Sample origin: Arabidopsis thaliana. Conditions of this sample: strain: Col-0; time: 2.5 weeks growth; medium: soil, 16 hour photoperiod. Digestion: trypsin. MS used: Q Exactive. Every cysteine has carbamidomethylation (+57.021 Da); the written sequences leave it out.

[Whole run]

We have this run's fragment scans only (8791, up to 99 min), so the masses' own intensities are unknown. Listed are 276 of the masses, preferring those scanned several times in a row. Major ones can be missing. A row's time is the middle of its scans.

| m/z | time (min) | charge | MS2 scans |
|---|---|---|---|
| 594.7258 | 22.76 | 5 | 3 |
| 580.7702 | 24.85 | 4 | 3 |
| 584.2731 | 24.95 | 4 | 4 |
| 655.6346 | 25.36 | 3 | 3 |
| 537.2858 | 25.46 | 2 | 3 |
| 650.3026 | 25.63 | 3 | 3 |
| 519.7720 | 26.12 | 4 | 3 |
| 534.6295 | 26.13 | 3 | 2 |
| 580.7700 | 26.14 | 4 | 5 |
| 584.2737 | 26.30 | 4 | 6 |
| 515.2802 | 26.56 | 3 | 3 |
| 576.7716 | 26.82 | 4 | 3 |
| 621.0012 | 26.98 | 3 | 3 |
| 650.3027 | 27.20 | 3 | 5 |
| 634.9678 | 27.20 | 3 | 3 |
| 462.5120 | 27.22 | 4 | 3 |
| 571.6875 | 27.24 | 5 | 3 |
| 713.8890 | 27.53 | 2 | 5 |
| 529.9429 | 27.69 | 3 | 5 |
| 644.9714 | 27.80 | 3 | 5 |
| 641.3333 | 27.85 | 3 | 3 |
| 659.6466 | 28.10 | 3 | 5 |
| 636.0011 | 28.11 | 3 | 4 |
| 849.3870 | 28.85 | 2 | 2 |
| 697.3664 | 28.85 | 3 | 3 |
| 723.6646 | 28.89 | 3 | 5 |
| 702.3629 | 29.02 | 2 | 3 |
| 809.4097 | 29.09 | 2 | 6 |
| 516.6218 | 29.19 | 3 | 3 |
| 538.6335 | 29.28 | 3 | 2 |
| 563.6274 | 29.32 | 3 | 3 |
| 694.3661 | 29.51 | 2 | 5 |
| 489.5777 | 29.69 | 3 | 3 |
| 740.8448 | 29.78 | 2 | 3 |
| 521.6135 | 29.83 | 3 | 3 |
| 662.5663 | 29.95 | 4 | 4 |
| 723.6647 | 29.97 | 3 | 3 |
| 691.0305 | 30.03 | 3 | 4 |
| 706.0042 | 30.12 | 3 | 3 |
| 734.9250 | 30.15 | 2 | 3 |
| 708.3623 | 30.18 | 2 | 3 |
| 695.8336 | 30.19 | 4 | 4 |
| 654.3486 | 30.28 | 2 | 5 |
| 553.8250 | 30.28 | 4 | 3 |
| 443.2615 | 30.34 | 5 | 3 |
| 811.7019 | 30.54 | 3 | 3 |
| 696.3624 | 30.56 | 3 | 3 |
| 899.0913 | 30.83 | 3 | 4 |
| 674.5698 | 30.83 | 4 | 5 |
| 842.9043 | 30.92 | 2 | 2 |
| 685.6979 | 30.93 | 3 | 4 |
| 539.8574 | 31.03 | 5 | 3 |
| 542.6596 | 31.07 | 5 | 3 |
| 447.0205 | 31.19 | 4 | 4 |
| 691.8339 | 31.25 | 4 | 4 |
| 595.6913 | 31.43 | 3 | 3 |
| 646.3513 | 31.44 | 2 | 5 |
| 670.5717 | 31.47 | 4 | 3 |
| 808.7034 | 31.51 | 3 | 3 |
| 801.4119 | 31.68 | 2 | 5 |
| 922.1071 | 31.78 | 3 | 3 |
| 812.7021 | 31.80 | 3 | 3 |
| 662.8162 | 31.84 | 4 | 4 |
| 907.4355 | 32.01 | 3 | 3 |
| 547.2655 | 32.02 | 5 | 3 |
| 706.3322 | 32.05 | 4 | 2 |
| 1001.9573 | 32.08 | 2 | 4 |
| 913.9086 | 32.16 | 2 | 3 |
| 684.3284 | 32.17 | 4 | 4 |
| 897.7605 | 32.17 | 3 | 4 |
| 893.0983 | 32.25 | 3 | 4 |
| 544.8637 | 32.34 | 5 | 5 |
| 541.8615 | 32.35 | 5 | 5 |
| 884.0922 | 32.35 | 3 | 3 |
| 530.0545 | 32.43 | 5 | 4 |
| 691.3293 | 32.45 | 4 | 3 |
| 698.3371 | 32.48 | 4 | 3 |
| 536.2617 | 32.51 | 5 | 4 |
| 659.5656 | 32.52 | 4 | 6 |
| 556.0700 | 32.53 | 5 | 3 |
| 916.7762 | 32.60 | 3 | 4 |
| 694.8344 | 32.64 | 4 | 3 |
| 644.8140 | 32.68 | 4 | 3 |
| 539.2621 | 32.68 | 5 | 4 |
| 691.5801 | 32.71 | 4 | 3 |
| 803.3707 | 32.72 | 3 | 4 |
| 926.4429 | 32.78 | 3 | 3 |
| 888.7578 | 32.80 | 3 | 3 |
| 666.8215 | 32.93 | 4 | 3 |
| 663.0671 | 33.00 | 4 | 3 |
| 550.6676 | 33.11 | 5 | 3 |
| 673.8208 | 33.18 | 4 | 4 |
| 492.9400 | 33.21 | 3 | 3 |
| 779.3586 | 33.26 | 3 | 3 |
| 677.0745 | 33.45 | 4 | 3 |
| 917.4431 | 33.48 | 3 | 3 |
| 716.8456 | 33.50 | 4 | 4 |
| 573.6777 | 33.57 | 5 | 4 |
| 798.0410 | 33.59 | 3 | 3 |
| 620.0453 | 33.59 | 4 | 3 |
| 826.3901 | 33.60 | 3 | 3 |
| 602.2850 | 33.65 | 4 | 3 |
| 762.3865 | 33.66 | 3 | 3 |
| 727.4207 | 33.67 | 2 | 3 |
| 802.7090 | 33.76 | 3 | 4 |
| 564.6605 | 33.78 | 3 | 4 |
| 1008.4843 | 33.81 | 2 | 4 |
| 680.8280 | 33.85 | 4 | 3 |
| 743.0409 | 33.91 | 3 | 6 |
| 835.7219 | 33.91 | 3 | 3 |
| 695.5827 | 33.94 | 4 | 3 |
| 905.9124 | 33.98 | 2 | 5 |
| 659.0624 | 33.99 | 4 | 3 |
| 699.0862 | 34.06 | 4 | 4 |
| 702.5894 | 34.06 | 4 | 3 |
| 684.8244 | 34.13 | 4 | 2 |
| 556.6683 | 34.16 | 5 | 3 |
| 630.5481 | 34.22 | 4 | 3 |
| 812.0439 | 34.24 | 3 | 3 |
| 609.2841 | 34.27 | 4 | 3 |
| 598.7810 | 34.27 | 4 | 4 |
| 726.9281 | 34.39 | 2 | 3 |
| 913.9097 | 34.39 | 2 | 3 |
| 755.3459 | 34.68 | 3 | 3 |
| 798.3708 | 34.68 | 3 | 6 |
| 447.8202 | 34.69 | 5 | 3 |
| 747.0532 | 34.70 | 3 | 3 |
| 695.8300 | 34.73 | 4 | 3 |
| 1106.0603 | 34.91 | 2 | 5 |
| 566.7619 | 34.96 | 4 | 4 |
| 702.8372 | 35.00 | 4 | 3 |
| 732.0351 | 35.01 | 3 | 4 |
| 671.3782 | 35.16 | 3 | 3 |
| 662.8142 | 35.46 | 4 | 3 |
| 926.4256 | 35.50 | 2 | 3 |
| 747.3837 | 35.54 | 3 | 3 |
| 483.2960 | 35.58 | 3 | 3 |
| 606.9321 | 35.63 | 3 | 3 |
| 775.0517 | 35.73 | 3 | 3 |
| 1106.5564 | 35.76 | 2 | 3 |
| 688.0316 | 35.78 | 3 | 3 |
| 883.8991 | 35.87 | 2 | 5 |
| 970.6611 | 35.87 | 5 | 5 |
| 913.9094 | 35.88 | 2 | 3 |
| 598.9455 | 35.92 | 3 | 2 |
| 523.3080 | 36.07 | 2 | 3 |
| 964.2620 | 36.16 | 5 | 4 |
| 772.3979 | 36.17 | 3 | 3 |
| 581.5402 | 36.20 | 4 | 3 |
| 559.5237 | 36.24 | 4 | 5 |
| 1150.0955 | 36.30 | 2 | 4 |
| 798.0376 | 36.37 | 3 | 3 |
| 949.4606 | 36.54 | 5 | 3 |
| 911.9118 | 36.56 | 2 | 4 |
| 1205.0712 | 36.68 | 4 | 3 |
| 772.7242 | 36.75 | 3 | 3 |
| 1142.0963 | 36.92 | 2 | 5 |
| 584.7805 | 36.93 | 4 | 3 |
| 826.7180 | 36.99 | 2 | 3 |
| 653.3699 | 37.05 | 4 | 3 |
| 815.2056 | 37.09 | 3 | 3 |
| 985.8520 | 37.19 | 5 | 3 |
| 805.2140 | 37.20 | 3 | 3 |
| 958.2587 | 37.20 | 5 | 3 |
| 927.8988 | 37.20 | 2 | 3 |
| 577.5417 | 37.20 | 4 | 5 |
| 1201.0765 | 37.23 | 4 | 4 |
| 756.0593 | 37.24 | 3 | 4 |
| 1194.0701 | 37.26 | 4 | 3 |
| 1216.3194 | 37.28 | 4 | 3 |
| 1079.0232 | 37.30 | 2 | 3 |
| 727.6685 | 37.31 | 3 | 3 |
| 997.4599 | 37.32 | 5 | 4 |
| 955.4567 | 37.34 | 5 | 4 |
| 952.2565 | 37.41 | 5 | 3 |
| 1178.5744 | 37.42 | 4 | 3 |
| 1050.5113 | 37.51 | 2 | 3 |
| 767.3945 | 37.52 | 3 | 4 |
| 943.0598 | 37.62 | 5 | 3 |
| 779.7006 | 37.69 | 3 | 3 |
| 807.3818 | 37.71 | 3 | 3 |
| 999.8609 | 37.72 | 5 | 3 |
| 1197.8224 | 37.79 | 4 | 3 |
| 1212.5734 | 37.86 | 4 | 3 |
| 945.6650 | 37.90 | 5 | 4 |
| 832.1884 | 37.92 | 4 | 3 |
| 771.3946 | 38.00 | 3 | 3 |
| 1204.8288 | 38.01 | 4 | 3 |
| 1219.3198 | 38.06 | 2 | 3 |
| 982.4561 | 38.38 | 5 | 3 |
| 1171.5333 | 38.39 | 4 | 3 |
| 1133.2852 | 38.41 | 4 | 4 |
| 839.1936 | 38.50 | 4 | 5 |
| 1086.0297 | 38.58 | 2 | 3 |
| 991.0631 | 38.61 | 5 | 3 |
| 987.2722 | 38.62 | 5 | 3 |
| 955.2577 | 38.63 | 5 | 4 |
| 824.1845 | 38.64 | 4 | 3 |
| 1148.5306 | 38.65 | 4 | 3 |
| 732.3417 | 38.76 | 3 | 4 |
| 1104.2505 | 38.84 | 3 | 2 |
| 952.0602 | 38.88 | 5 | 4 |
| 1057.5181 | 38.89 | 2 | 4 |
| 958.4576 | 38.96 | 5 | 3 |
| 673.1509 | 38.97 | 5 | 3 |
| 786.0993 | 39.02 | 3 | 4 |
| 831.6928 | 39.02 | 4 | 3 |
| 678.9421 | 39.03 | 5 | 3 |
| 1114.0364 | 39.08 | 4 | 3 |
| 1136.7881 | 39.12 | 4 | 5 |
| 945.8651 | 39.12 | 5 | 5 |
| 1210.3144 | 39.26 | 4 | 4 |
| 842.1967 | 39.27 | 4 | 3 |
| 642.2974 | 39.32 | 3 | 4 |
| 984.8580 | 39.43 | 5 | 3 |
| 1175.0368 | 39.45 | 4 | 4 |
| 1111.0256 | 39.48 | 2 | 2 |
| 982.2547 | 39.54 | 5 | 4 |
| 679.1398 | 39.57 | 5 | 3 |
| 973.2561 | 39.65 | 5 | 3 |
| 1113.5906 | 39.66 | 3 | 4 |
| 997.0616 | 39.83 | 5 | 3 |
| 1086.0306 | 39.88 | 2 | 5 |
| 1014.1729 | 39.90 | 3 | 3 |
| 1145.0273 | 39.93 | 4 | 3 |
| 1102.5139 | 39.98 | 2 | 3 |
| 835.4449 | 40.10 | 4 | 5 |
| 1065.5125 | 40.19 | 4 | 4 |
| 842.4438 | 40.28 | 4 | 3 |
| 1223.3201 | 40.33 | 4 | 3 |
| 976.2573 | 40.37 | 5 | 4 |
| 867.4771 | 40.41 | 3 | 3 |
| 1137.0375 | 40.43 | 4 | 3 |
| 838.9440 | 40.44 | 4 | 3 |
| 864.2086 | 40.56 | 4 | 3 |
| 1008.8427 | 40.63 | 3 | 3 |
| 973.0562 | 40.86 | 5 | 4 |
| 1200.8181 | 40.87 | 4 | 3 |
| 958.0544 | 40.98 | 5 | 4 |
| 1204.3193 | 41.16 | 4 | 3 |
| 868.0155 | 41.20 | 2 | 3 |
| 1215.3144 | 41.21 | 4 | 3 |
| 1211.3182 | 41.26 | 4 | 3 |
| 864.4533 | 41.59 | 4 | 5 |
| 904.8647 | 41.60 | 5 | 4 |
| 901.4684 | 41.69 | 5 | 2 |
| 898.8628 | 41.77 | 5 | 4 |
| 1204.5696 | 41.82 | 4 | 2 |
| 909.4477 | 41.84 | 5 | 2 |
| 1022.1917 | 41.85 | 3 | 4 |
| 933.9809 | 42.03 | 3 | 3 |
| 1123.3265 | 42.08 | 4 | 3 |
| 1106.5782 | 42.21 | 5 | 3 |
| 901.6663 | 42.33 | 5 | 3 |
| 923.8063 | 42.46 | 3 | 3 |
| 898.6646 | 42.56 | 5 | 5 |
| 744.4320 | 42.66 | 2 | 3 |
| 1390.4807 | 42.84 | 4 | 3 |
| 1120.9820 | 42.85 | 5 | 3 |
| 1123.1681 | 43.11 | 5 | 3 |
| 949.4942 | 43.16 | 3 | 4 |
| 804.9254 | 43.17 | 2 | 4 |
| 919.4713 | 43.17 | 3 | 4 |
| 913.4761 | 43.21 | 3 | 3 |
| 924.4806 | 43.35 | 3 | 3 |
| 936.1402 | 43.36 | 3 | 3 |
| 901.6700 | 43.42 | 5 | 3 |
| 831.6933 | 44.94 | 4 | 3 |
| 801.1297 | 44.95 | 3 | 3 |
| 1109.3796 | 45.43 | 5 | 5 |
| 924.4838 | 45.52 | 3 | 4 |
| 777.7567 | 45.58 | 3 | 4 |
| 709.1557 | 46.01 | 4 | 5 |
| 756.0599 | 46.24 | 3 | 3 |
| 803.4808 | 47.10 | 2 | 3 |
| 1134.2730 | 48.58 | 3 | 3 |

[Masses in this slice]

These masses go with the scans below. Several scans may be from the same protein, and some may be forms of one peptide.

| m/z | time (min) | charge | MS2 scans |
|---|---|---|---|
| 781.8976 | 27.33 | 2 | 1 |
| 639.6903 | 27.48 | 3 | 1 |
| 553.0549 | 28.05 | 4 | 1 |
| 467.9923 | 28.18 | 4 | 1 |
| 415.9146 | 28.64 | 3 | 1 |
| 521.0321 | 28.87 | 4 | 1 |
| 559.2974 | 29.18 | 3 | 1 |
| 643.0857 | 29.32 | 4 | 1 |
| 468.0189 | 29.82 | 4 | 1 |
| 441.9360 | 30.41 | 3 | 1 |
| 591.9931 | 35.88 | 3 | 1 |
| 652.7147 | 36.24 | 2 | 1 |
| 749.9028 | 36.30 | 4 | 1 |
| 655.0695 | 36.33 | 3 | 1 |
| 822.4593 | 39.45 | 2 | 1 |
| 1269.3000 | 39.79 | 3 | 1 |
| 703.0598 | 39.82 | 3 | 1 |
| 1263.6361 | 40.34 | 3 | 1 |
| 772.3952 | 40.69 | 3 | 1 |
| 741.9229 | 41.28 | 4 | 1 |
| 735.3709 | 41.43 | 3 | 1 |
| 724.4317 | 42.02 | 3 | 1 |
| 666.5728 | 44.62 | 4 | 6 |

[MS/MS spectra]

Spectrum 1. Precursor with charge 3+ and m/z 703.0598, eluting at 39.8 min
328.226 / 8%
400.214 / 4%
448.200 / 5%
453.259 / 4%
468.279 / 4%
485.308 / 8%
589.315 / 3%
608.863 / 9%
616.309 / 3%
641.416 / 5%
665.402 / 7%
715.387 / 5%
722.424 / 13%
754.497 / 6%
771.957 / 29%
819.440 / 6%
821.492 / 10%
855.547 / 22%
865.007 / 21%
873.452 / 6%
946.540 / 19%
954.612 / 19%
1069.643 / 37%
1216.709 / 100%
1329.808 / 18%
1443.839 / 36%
Assigned peaks: 1216.709 y_10, 1069.643 y_9, 1443.839 y_12, 771.957 y_13(2+), 855.547 y_7, 865.007 y_15(2+), 954.612 y_8, 946.540 y_16(2+), 1329.808 y_11, 722.424 y_12(2+), 821.492 y_14(2+), 608.863 y_10(2+), 485.308 y_4, 665.402 y_11(2+), 754.497 y_6, 873.452 b_8-18, 641.416 y_5, 468.279 y_4-17
Peptide call: NTYSVVNIFDVTLRPQLK [firm]
Protein: Protease Do-like 8, chloroplastic (DEGP8, Q9LU10)

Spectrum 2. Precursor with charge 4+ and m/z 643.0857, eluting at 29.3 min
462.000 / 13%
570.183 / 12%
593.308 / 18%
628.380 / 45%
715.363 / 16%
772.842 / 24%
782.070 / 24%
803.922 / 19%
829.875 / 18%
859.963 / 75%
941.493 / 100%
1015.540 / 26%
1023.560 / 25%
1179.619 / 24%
Assigned peaks: 941.493 y_17(2+), 859.963 y_16(2+), 628.380 y_5
Peptide call: INAGANFYIVGRDPAGMGHPVEKR [tentative]
Protein: ATP sulfurylase 1, chloroplastic (APS1, Q9LIK9) (or a close relative), if the peptide is right

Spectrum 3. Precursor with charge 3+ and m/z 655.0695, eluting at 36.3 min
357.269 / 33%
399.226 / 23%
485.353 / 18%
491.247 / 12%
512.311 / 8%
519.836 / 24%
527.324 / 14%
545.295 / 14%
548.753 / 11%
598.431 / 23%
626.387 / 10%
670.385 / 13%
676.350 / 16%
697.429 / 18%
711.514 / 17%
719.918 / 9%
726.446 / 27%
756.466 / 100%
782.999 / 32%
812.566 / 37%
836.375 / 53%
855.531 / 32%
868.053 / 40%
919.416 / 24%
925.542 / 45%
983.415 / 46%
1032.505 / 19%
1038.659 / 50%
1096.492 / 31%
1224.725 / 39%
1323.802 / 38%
Assigned peaks: 1038.659 y_9, 925.542 b_9, 868.053 y_16(2+), 1224.725 y_11, 1323.802 y_12, 812.566 y_7, 782.999 y_14(2+), 726.446 y_13(2+), 519.836 y_9(2+), 598.431 y_5, 399.226 b_4, 485.353 y_4, 711.514 y_6, 512.311 b_5
Peptide call: DLAVLKVDAPETLLKPIK [firm]
Protein: Protease Do-like 8, chloroplastic (DEGP8, Q9LU10)

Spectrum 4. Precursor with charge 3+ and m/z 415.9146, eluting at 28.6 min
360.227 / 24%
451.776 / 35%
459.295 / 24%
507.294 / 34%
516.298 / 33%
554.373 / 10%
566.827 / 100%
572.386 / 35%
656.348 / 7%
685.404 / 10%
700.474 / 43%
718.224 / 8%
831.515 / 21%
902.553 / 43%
Assigned peaks: 566.827 y_11(2+), 902.553 y_9, 700.474 y_7, 572.386 y_6, 451.776 y_9(2+), 507.294 y_10-18(2+), 516.298 y_10(2+), 360.227 y_4, 459.295 y_5, 831.515 y_8, 656.348 b_6-18
Peptide call: ITEAMKLVAAAK [firm]
Protein: ATP synthase gamma chain 1, chloroplastic (ATPC1, Q01908)

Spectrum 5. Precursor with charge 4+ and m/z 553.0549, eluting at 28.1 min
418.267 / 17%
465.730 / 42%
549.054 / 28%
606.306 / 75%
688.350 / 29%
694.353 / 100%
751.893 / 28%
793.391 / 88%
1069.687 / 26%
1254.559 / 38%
Assigned peaks: 793.391 y_6, 606.306 y_10(2+), 465.730 y_7(2+), 751.893 y_12(2+), 418.267 b_7(2+)
Peptide call: KSQILHKYPALHVEENFR [good]
Protein: Porphobilinogen deaminase, chloroplastic (HEMC, Q43316)

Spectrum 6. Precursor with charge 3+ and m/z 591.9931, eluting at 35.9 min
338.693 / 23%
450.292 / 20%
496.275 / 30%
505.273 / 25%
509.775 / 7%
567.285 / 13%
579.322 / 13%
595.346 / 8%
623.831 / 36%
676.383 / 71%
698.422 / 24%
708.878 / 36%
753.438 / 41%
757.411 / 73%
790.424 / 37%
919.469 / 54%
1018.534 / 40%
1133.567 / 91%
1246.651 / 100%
Assigned peaks: 1246.651 y_10, 1133.567 y_9, 757.411 y_13(2+), 676.383 y_5, 919.469 y_7, 1018.534 y_8, 790.424 y_6, 623.831 y_10(2+), 708.878 y_12(2+), 505.273 y_13(3+), 338.693 y_5(2+), 450.292 y_3, 579.322 y_4, 567.285 y_9(2+), 595.346 int(PAVLDV), 509.775 y_8(2+)
Peptide call: IFPAVLDVENPEFKR [firm]
Protein: Magnesium-protoporphyrin IX monomethyl ester [oxidative] cyclase, chloroplastic (CRD1, Q9M591)

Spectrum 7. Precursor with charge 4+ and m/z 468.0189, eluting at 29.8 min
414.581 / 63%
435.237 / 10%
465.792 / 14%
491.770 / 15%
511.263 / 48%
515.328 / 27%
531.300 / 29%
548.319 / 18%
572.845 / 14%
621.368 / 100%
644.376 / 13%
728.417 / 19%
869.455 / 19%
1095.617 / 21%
Assigned peaks: 621.368 y_11(2+), 414.581 y_11(3+), 515.328 y_9(2+), 728.417 y_13(2+), 465.792 y_8(2+), 572.845 y_10(2+)
Peptide call: QVSVDVPDVKGRTDILK [good]
Protein: ATP-dependent zinc metalloprotease FTSH 2, chloroplastic (FTSH2, O80860) (or a close relative)

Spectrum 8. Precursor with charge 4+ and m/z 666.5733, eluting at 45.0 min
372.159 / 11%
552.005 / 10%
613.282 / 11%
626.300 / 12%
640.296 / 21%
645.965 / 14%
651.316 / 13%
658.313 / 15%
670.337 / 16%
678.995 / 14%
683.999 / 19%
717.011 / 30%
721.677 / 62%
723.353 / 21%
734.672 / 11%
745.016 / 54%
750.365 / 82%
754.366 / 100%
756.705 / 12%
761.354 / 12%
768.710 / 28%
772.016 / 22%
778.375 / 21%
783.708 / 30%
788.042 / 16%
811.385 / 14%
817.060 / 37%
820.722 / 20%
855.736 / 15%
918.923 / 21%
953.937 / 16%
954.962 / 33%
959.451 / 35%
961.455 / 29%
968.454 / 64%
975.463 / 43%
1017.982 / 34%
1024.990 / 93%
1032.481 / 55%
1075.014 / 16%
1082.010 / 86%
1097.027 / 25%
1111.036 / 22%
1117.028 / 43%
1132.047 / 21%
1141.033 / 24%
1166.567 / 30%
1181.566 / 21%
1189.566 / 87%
Assigned peaks: nothing assigned
Peptide call: none found

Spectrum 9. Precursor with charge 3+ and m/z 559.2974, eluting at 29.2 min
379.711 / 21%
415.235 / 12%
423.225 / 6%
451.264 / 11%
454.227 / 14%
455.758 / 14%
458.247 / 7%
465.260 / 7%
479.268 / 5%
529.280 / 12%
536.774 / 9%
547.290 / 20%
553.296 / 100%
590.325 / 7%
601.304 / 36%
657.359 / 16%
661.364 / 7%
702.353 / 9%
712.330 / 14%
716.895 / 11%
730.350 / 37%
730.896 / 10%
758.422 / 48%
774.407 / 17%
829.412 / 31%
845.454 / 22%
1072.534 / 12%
Assigned peaks: 553.296 precursor-18(3+), 730.350 y_6, 601.304 y_5, 829.412 y_7, 774.407 y_13(2+), 657.359 y_11(2+), 454.227 y_4, 712.330 y_6-18, 529.280 b_9-18(2+), 1072.534 y_9, 415.235 b_7-18(2+), 730.896 y_12(2+), 702.353 b_6-17, 536.774 y_9(2+), 465.260 b_8-17(2+), 458.247 b_4-18
Peptide call: QSFLKDKVEFGYSK [firm]
Protein: Cystine lyase CORI3 (CORI3, Q9SUR6)

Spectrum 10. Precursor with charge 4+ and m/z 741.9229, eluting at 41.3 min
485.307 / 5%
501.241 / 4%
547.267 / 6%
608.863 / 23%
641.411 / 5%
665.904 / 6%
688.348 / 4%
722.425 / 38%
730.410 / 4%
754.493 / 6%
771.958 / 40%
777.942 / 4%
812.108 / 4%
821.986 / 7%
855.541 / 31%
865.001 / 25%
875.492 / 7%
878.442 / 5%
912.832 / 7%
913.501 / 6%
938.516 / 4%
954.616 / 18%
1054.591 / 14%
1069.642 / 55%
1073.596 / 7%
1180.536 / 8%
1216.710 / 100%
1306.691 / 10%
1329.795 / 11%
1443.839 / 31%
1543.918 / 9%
Compared with scan 1, the neutral mass is about 857.50 Da heavier. Recurring here: that scan's y_9, y_10, y_10(2+), y_11, y_12, y_12(2+), y_13(2+) and y_15(2+).
Assigned peaks: 1216.710 y_10, 1069.642 y_9, 771.958 y_13(2+), 722.425 y_12(2+), 855.541 y_7, 1443.839 y_12, 865.001 y_15(2+), 608.863 y_10(2+), 954.616 y_8, 1329.795 y_11, 1306.691 b_11-17, 875.492 y_22(3+), 1073.596 b_9, 754.493 y_6, 641.411 y_5, 485.307 y_4, 730.410 b_6
Peptide call: IVQLFEKNTYSVVNIFDVTLRPQLK [firm]
Protein: Protease Do-like 8, chloroplastic (DEGP8, Q9LU10)

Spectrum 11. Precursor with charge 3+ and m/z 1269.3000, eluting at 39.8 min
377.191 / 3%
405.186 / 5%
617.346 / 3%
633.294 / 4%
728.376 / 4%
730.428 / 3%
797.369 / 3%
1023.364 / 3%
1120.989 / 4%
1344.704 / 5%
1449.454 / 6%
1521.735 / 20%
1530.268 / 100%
Assigned peaks: 1530.268 y_29(2+), 1521.735 y_29-17(2+), 1344.704 y_12, 405.186 b_4, 633.294 b_6, 728.376 b_7-18, 377.191 a_4, 617.346 y_6, 730.428 y_7
Peptide call: M[Oxidation]TGVVEIPEGNGSGVVWDGQGYIVTNYHVIGNALSR with an M+1 precursor [tentative]
Protein: Protease Do-like 8, chloroplastic (DEGP8, Q9LU10), if the peptide is right

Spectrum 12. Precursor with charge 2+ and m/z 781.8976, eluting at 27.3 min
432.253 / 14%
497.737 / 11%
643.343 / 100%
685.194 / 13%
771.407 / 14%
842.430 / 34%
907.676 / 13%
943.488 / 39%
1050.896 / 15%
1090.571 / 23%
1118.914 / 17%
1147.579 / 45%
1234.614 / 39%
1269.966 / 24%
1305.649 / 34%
Assigned peaks: 643.343 y_6, 1147.579 y_11, 943.488 y_9, 1234.614 y_12, 1305.649 y_13, 842.430 y_8, 1090.571 y_10, 432.253 y_4, 771.407 y_7
Peptide call: GTVASGFTAQPNGEVK [firm]
Protein: Monodehydroascorbate reductase 1, peroxisomal (MDAR1, Q9LFA3)

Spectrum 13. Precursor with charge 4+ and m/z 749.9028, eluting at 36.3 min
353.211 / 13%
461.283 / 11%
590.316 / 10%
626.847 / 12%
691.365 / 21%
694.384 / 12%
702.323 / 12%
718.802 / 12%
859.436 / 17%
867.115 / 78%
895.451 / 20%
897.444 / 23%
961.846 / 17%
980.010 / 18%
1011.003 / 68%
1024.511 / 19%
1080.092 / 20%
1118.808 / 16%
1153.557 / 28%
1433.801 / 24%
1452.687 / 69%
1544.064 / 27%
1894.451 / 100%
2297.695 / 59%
Assigned peaks: 867.115 y_22(3+), 1452.687 y_12, 1153.557 y_10, 691.365 y_6, 1080.092 b_19(2+), 895.451 y_8, 1024.511 y_9, 859.436 y_14(2+), 961.846 y_25(3+), 461.283 y_4, 590.316 y_5
Peptide call: INGLPVKEVITDHKWLEEGFTESVQK [good]
Protein: Malate dehydrogenase [NADP], chloroplastic (At5g58330, Q8H1E2)

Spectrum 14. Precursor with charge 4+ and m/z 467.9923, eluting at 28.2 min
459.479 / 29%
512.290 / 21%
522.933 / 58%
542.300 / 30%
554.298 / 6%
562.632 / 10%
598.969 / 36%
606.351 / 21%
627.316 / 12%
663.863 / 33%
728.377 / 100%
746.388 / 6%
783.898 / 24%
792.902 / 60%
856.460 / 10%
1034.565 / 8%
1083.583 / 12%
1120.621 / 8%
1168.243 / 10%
Assigned peaks: 728.377 y_13(2+), 792.902 y_14(2+), 663.863 y_12(2+), 542.300 y_10(2+), 783.898 y_14-18(2+), 512.290 y_4, 606.351 y_11(2+), 1083.583 y_10, 627.316 y_5, 856.460 y_7
Peptide call: GQVEEDKGGIKTDAFFK [firm]
Protein: Monodehydroascorbate reductase 1, peroxisomal (MDAR1, Q9LFA3)

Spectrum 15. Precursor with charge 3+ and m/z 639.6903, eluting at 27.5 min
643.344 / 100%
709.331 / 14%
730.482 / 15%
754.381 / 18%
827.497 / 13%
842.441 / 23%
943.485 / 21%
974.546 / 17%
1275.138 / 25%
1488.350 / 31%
Relative to scan 12, this peptide measures about 354.27 Da heavier. Shared peaks include that scan's y_6, y_8 and y_9.
Assigned peaks: 643.344 y_6, 842.441 y_8, 943.485 y_9, 754.381 y_7-17, 827.497 b_9
Peptide call: IIKGTVASGFTAQPNGEVK [tentative]
Protein: Monodehydroascorbate reductase 1, peroxisomal (MDAR1, Q9LFA3), if the peptide is right

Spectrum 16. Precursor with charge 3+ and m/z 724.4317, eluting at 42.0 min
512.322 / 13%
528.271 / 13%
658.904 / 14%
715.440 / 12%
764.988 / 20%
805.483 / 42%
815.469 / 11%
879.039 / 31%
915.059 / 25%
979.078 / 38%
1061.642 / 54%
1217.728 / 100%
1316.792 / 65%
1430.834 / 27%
Assigned peaks: 1217.728 y_12, 1316.792 y_13, 1061.642 y_10, 805.483 y_7, 979.078 y_19(2+), 879.039 y_17(2+), 764.988 y_15(2+), 658.904 y_13(2+), 715.440 y_14(2+)
Peptide call: TLEADIVIVGVGAKPLTSLFK [good]
Protein: Monodehydroascorbate reductase 1, peroxisomal (MDAR1, Q9LFA3)

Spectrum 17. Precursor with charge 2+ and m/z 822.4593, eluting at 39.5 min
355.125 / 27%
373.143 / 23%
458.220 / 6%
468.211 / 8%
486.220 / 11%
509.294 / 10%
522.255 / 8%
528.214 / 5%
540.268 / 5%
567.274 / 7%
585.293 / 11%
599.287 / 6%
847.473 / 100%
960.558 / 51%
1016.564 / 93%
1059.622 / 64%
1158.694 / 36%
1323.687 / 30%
Assigned peaks: 847.473 y_8, 1059.622 y_10, 960.558 y_9, 1158.694 y_11, 355.125 b_3-18, 373.143 b_3, 585.293 b_5, 486.220 b_4, 468.211 b_4-18, 567.274 b_5-18
Peptide call: EENLVVLPGIAFSQK [good]
Protein: Cystine lyase CORI3 (CORI3, Q9SUR6)

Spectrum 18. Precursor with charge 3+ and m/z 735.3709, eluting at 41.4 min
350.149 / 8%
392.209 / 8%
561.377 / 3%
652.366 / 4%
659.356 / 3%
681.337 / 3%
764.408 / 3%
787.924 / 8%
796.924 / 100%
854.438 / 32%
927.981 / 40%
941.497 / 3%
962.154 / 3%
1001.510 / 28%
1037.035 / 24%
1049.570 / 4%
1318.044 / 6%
Assigned peaks: 796.924 y_14(2+), 927.981 y_16(2+), 854.438 y_15(2+), 1001.510 y_17(2+), 1037.035 y_18(2+), 350.149 b_3, 787.924 y_14-18(2+), 392.209 y_4, 652.366 y_6
Peptide call: MAFFDPSRPQDFLFISGTK [good]
Protein: ATP sulfurylase 1, chloroplastic (APS1, Q9LIK9)

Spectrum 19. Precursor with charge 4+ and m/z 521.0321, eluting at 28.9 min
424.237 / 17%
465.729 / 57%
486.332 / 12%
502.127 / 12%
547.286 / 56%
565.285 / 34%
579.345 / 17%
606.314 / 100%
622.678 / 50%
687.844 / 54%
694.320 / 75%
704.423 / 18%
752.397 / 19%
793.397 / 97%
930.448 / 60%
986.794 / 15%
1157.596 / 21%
Compared with scan 5, the neutral mass is about 128.09 Da lighter. The peaks in common include that scan's y_6, y_7(2+) and y_10(2+). Shifted by that mass, divided by the ion's charge: that scan's y_12(2+) to 687.844 (y_11(2+) here).
Assigned peaks: 606.314 y_10(2+), 793.397 y_6, 694.320 y_5, 930.448 y_7, 465.729 y_7(2+), 547.286 y_13(3+), 687.844 y_11(2+), 622.678 y_15(3+), 565.285 y_4
Peptide call: SQILHKYPALHVEENFR [good]
Protein: Porphobilinogen deaminase, chloroplastic (HEMC, Q43316)

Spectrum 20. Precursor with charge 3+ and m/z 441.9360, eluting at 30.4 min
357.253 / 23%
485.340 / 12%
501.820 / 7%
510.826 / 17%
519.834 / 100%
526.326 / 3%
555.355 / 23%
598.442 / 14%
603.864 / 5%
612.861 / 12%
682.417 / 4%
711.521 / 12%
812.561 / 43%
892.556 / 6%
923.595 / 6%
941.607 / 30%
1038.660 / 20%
Against scan 3, the neutral mass is about 639.40 Da lighter. Recurring here: that scan's y_6, y_7, y_9 and y_9(2+).
Assigned peaks: 519.834 y_9(2+), 812.561 y_7, 941.607 y_8, 555.355 y_10(2+), 357.253 y_3, 1038.660 y_9, 510.826 y_9-18(2+), 711.521 y_6, 612.861 y_11(2+), 485.340 y_4, 923.595 y_8-18, 603.864 y_11-18(2+), 682.417 int(PETLLK)
Peptide call: VDAPETLLKPIK [firm]
Protein: Protease Do-like 8, chloroplastic (DEGP8, Q9LU10)

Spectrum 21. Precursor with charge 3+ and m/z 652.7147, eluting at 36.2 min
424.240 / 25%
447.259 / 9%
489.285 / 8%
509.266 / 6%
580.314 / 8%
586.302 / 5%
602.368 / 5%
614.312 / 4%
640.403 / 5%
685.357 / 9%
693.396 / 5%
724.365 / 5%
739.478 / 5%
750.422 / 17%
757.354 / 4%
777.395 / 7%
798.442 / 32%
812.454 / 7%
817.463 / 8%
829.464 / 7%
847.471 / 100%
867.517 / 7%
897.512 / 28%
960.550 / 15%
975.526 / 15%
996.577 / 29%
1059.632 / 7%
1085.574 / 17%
Against scan 17, this peptide measures about 312.22 Da heavier. Recurring here: that scan's y_8, y_9 and y_10. Moved by the same mass: that scan's b_3 to 685.357 (b_6 here), b_4 to 798.442 (b_7 here), b_5 to 897.512 (b_8 here).
Assigned peaks: 847.471 y_8, 798.442 b_7, 996.577 b_9, 897.512 b_8, 424.240 y_8(2+), 750.422 y_7, 960.550 y_9, 685.357 b_6, 580.314 y_5, 829.464 y_8-18, 1059.632 y_10, 693.396 y_6
Peptide call: LAKEENLVVLPGIAFSQK [firm]
Protein: Cystine lyase CORI3 (CORI3, Q9SUR6)

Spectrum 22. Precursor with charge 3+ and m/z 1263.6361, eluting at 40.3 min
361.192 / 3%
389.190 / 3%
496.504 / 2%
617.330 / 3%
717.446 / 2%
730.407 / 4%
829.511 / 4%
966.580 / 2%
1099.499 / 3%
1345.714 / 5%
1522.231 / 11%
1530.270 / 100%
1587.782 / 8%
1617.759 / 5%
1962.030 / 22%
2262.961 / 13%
Assigned peaks: 1530.270 y_29(2+), 1962.030 y_18, 730.407 y_7, 617.330 y_6, 389.190 b_4, 361.192 a_4
Peptide call: MTGVVEIPEGNGSGVVWDGQGYIVTNYHVIGNALSR [tentative]
Protein: Protease Do-like 8, chloroplastic (DEGP8, Q9LU10), if the peptide is right

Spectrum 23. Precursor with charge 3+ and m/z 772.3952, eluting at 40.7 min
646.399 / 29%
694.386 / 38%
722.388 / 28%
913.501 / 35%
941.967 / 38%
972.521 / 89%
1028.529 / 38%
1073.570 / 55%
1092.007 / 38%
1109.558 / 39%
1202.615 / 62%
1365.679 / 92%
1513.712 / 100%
Assigned peaks: 1365.679 y_11, 972.521 y_8, 1202.615 y_10, 1073.570 y_9, 941.967 y_16(2+), 646.399 y_6
Peptide call: LFTADIAAFYETYYTNKGVK [good]
Protein: Monodehydroascorbate reductase 1, peroxisomal (MDAR1, Q9LFA3)

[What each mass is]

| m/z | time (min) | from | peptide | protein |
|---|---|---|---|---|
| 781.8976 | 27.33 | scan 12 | GTVASGFTAQPNGEVK | MDAR1 |
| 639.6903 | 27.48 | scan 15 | IIKGTVASGFTAQPNGEVK (uncertain) | MDAR1, if the peptide is right |
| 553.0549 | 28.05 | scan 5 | KSQILHKYPALHVEENFR | HEMC |
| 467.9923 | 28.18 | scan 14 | GQVEEDKGGIKTDAFFK | MDAR1 |
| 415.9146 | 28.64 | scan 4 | ITEAMKLVAAAK | ATPC1 |
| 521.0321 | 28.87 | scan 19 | SQILHKYPALHVEENFR | HEMC |
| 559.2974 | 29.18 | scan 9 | QSFLKDKVEFGYSK | CORI3 |
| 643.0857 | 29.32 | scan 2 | INAGANFYIVGRDPAGMGHPVEKR (uncertain) | APS1 (or a close relative), if the peptide is right |
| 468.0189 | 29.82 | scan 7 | QVSVDVPDVKGRTDILK | FTSH2 (or a close relative) |
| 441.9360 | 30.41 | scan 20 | VDAPETLLKPIK | DEGP8 |
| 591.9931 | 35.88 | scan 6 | IFPAVLDVENPEFKR | CRD1 |
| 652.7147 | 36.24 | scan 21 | LAKEENLVVLPGIAFSQK | CORI3 |
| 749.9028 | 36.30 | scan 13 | INGLPVKEVITDHKWLEEGFTESVQK | At5g58330 |
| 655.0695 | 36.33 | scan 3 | DLAVLKVDAPETLLKPIK | DEGP8 |
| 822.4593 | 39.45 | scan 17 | EENLVVLPGIAFSQK | CORI3 |
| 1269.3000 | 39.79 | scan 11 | M[Oxidation]TGVVEIPEGNGSGVVWDGQGYIVTNYHVIGNALSR with an M+1 precursor (uncertain) | DEGP8, if the peptide is right |
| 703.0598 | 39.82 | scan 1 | NTYSVVNIFDVTLRPQLK | DEGP8 |
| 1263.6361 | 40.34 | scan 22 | MTGVVEIPEGNGSGVVWDGQGYIVTNYHVIGNALSR (uncertain) | DEGP8, if the peptide is right |
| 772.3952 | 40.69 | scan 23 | LFTADIAAFYETYYTNKGVK | MDAR1 |
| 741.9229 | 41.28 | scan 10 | IVQLFEKNTYSVVNIFDVTLRPQLK | DEGP8 |
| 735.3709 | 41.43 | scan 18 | MAFFDPSRPQDFLFISGTK | APS1 |
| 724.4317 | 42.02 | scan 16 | TLEADIVIVGVGAKPLTSLFK | MDAR1 |
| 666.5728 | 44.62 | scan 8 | unlabelled | - |

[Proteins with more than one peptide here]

- Scans 1, 3, 10 and 20: 4 peptides of Protease Do-like 8, chloroplastic (DEGP8, Q9LU10). These scans cover residues 119-143 and 214-231 of its 448 residues. Scans 11 and 22 may belong here too.
- Scans 5 and 19: 2 peptides of Porphobilinogen deaminase, chloroplastic (HEMC, Q43316). These scans cover residues 206-223 of its 382 residues.
- Scans 9, 17 and 21: 3 peptides of Cystine lyase CORI3 (CORI3, Q9SUR6). These scans cover residues 309-322 and 363-380 of its 422 residues.
- Scans 12, 14, 16 and 23: 4 peptides of Monodehydroascorbate reductase 1, peroxisomal (MDAR1, Q9LFA3). These scans cover residues 202-221, 225-240 and 249-286 of its 434 residues. Scan 15 may belong here too.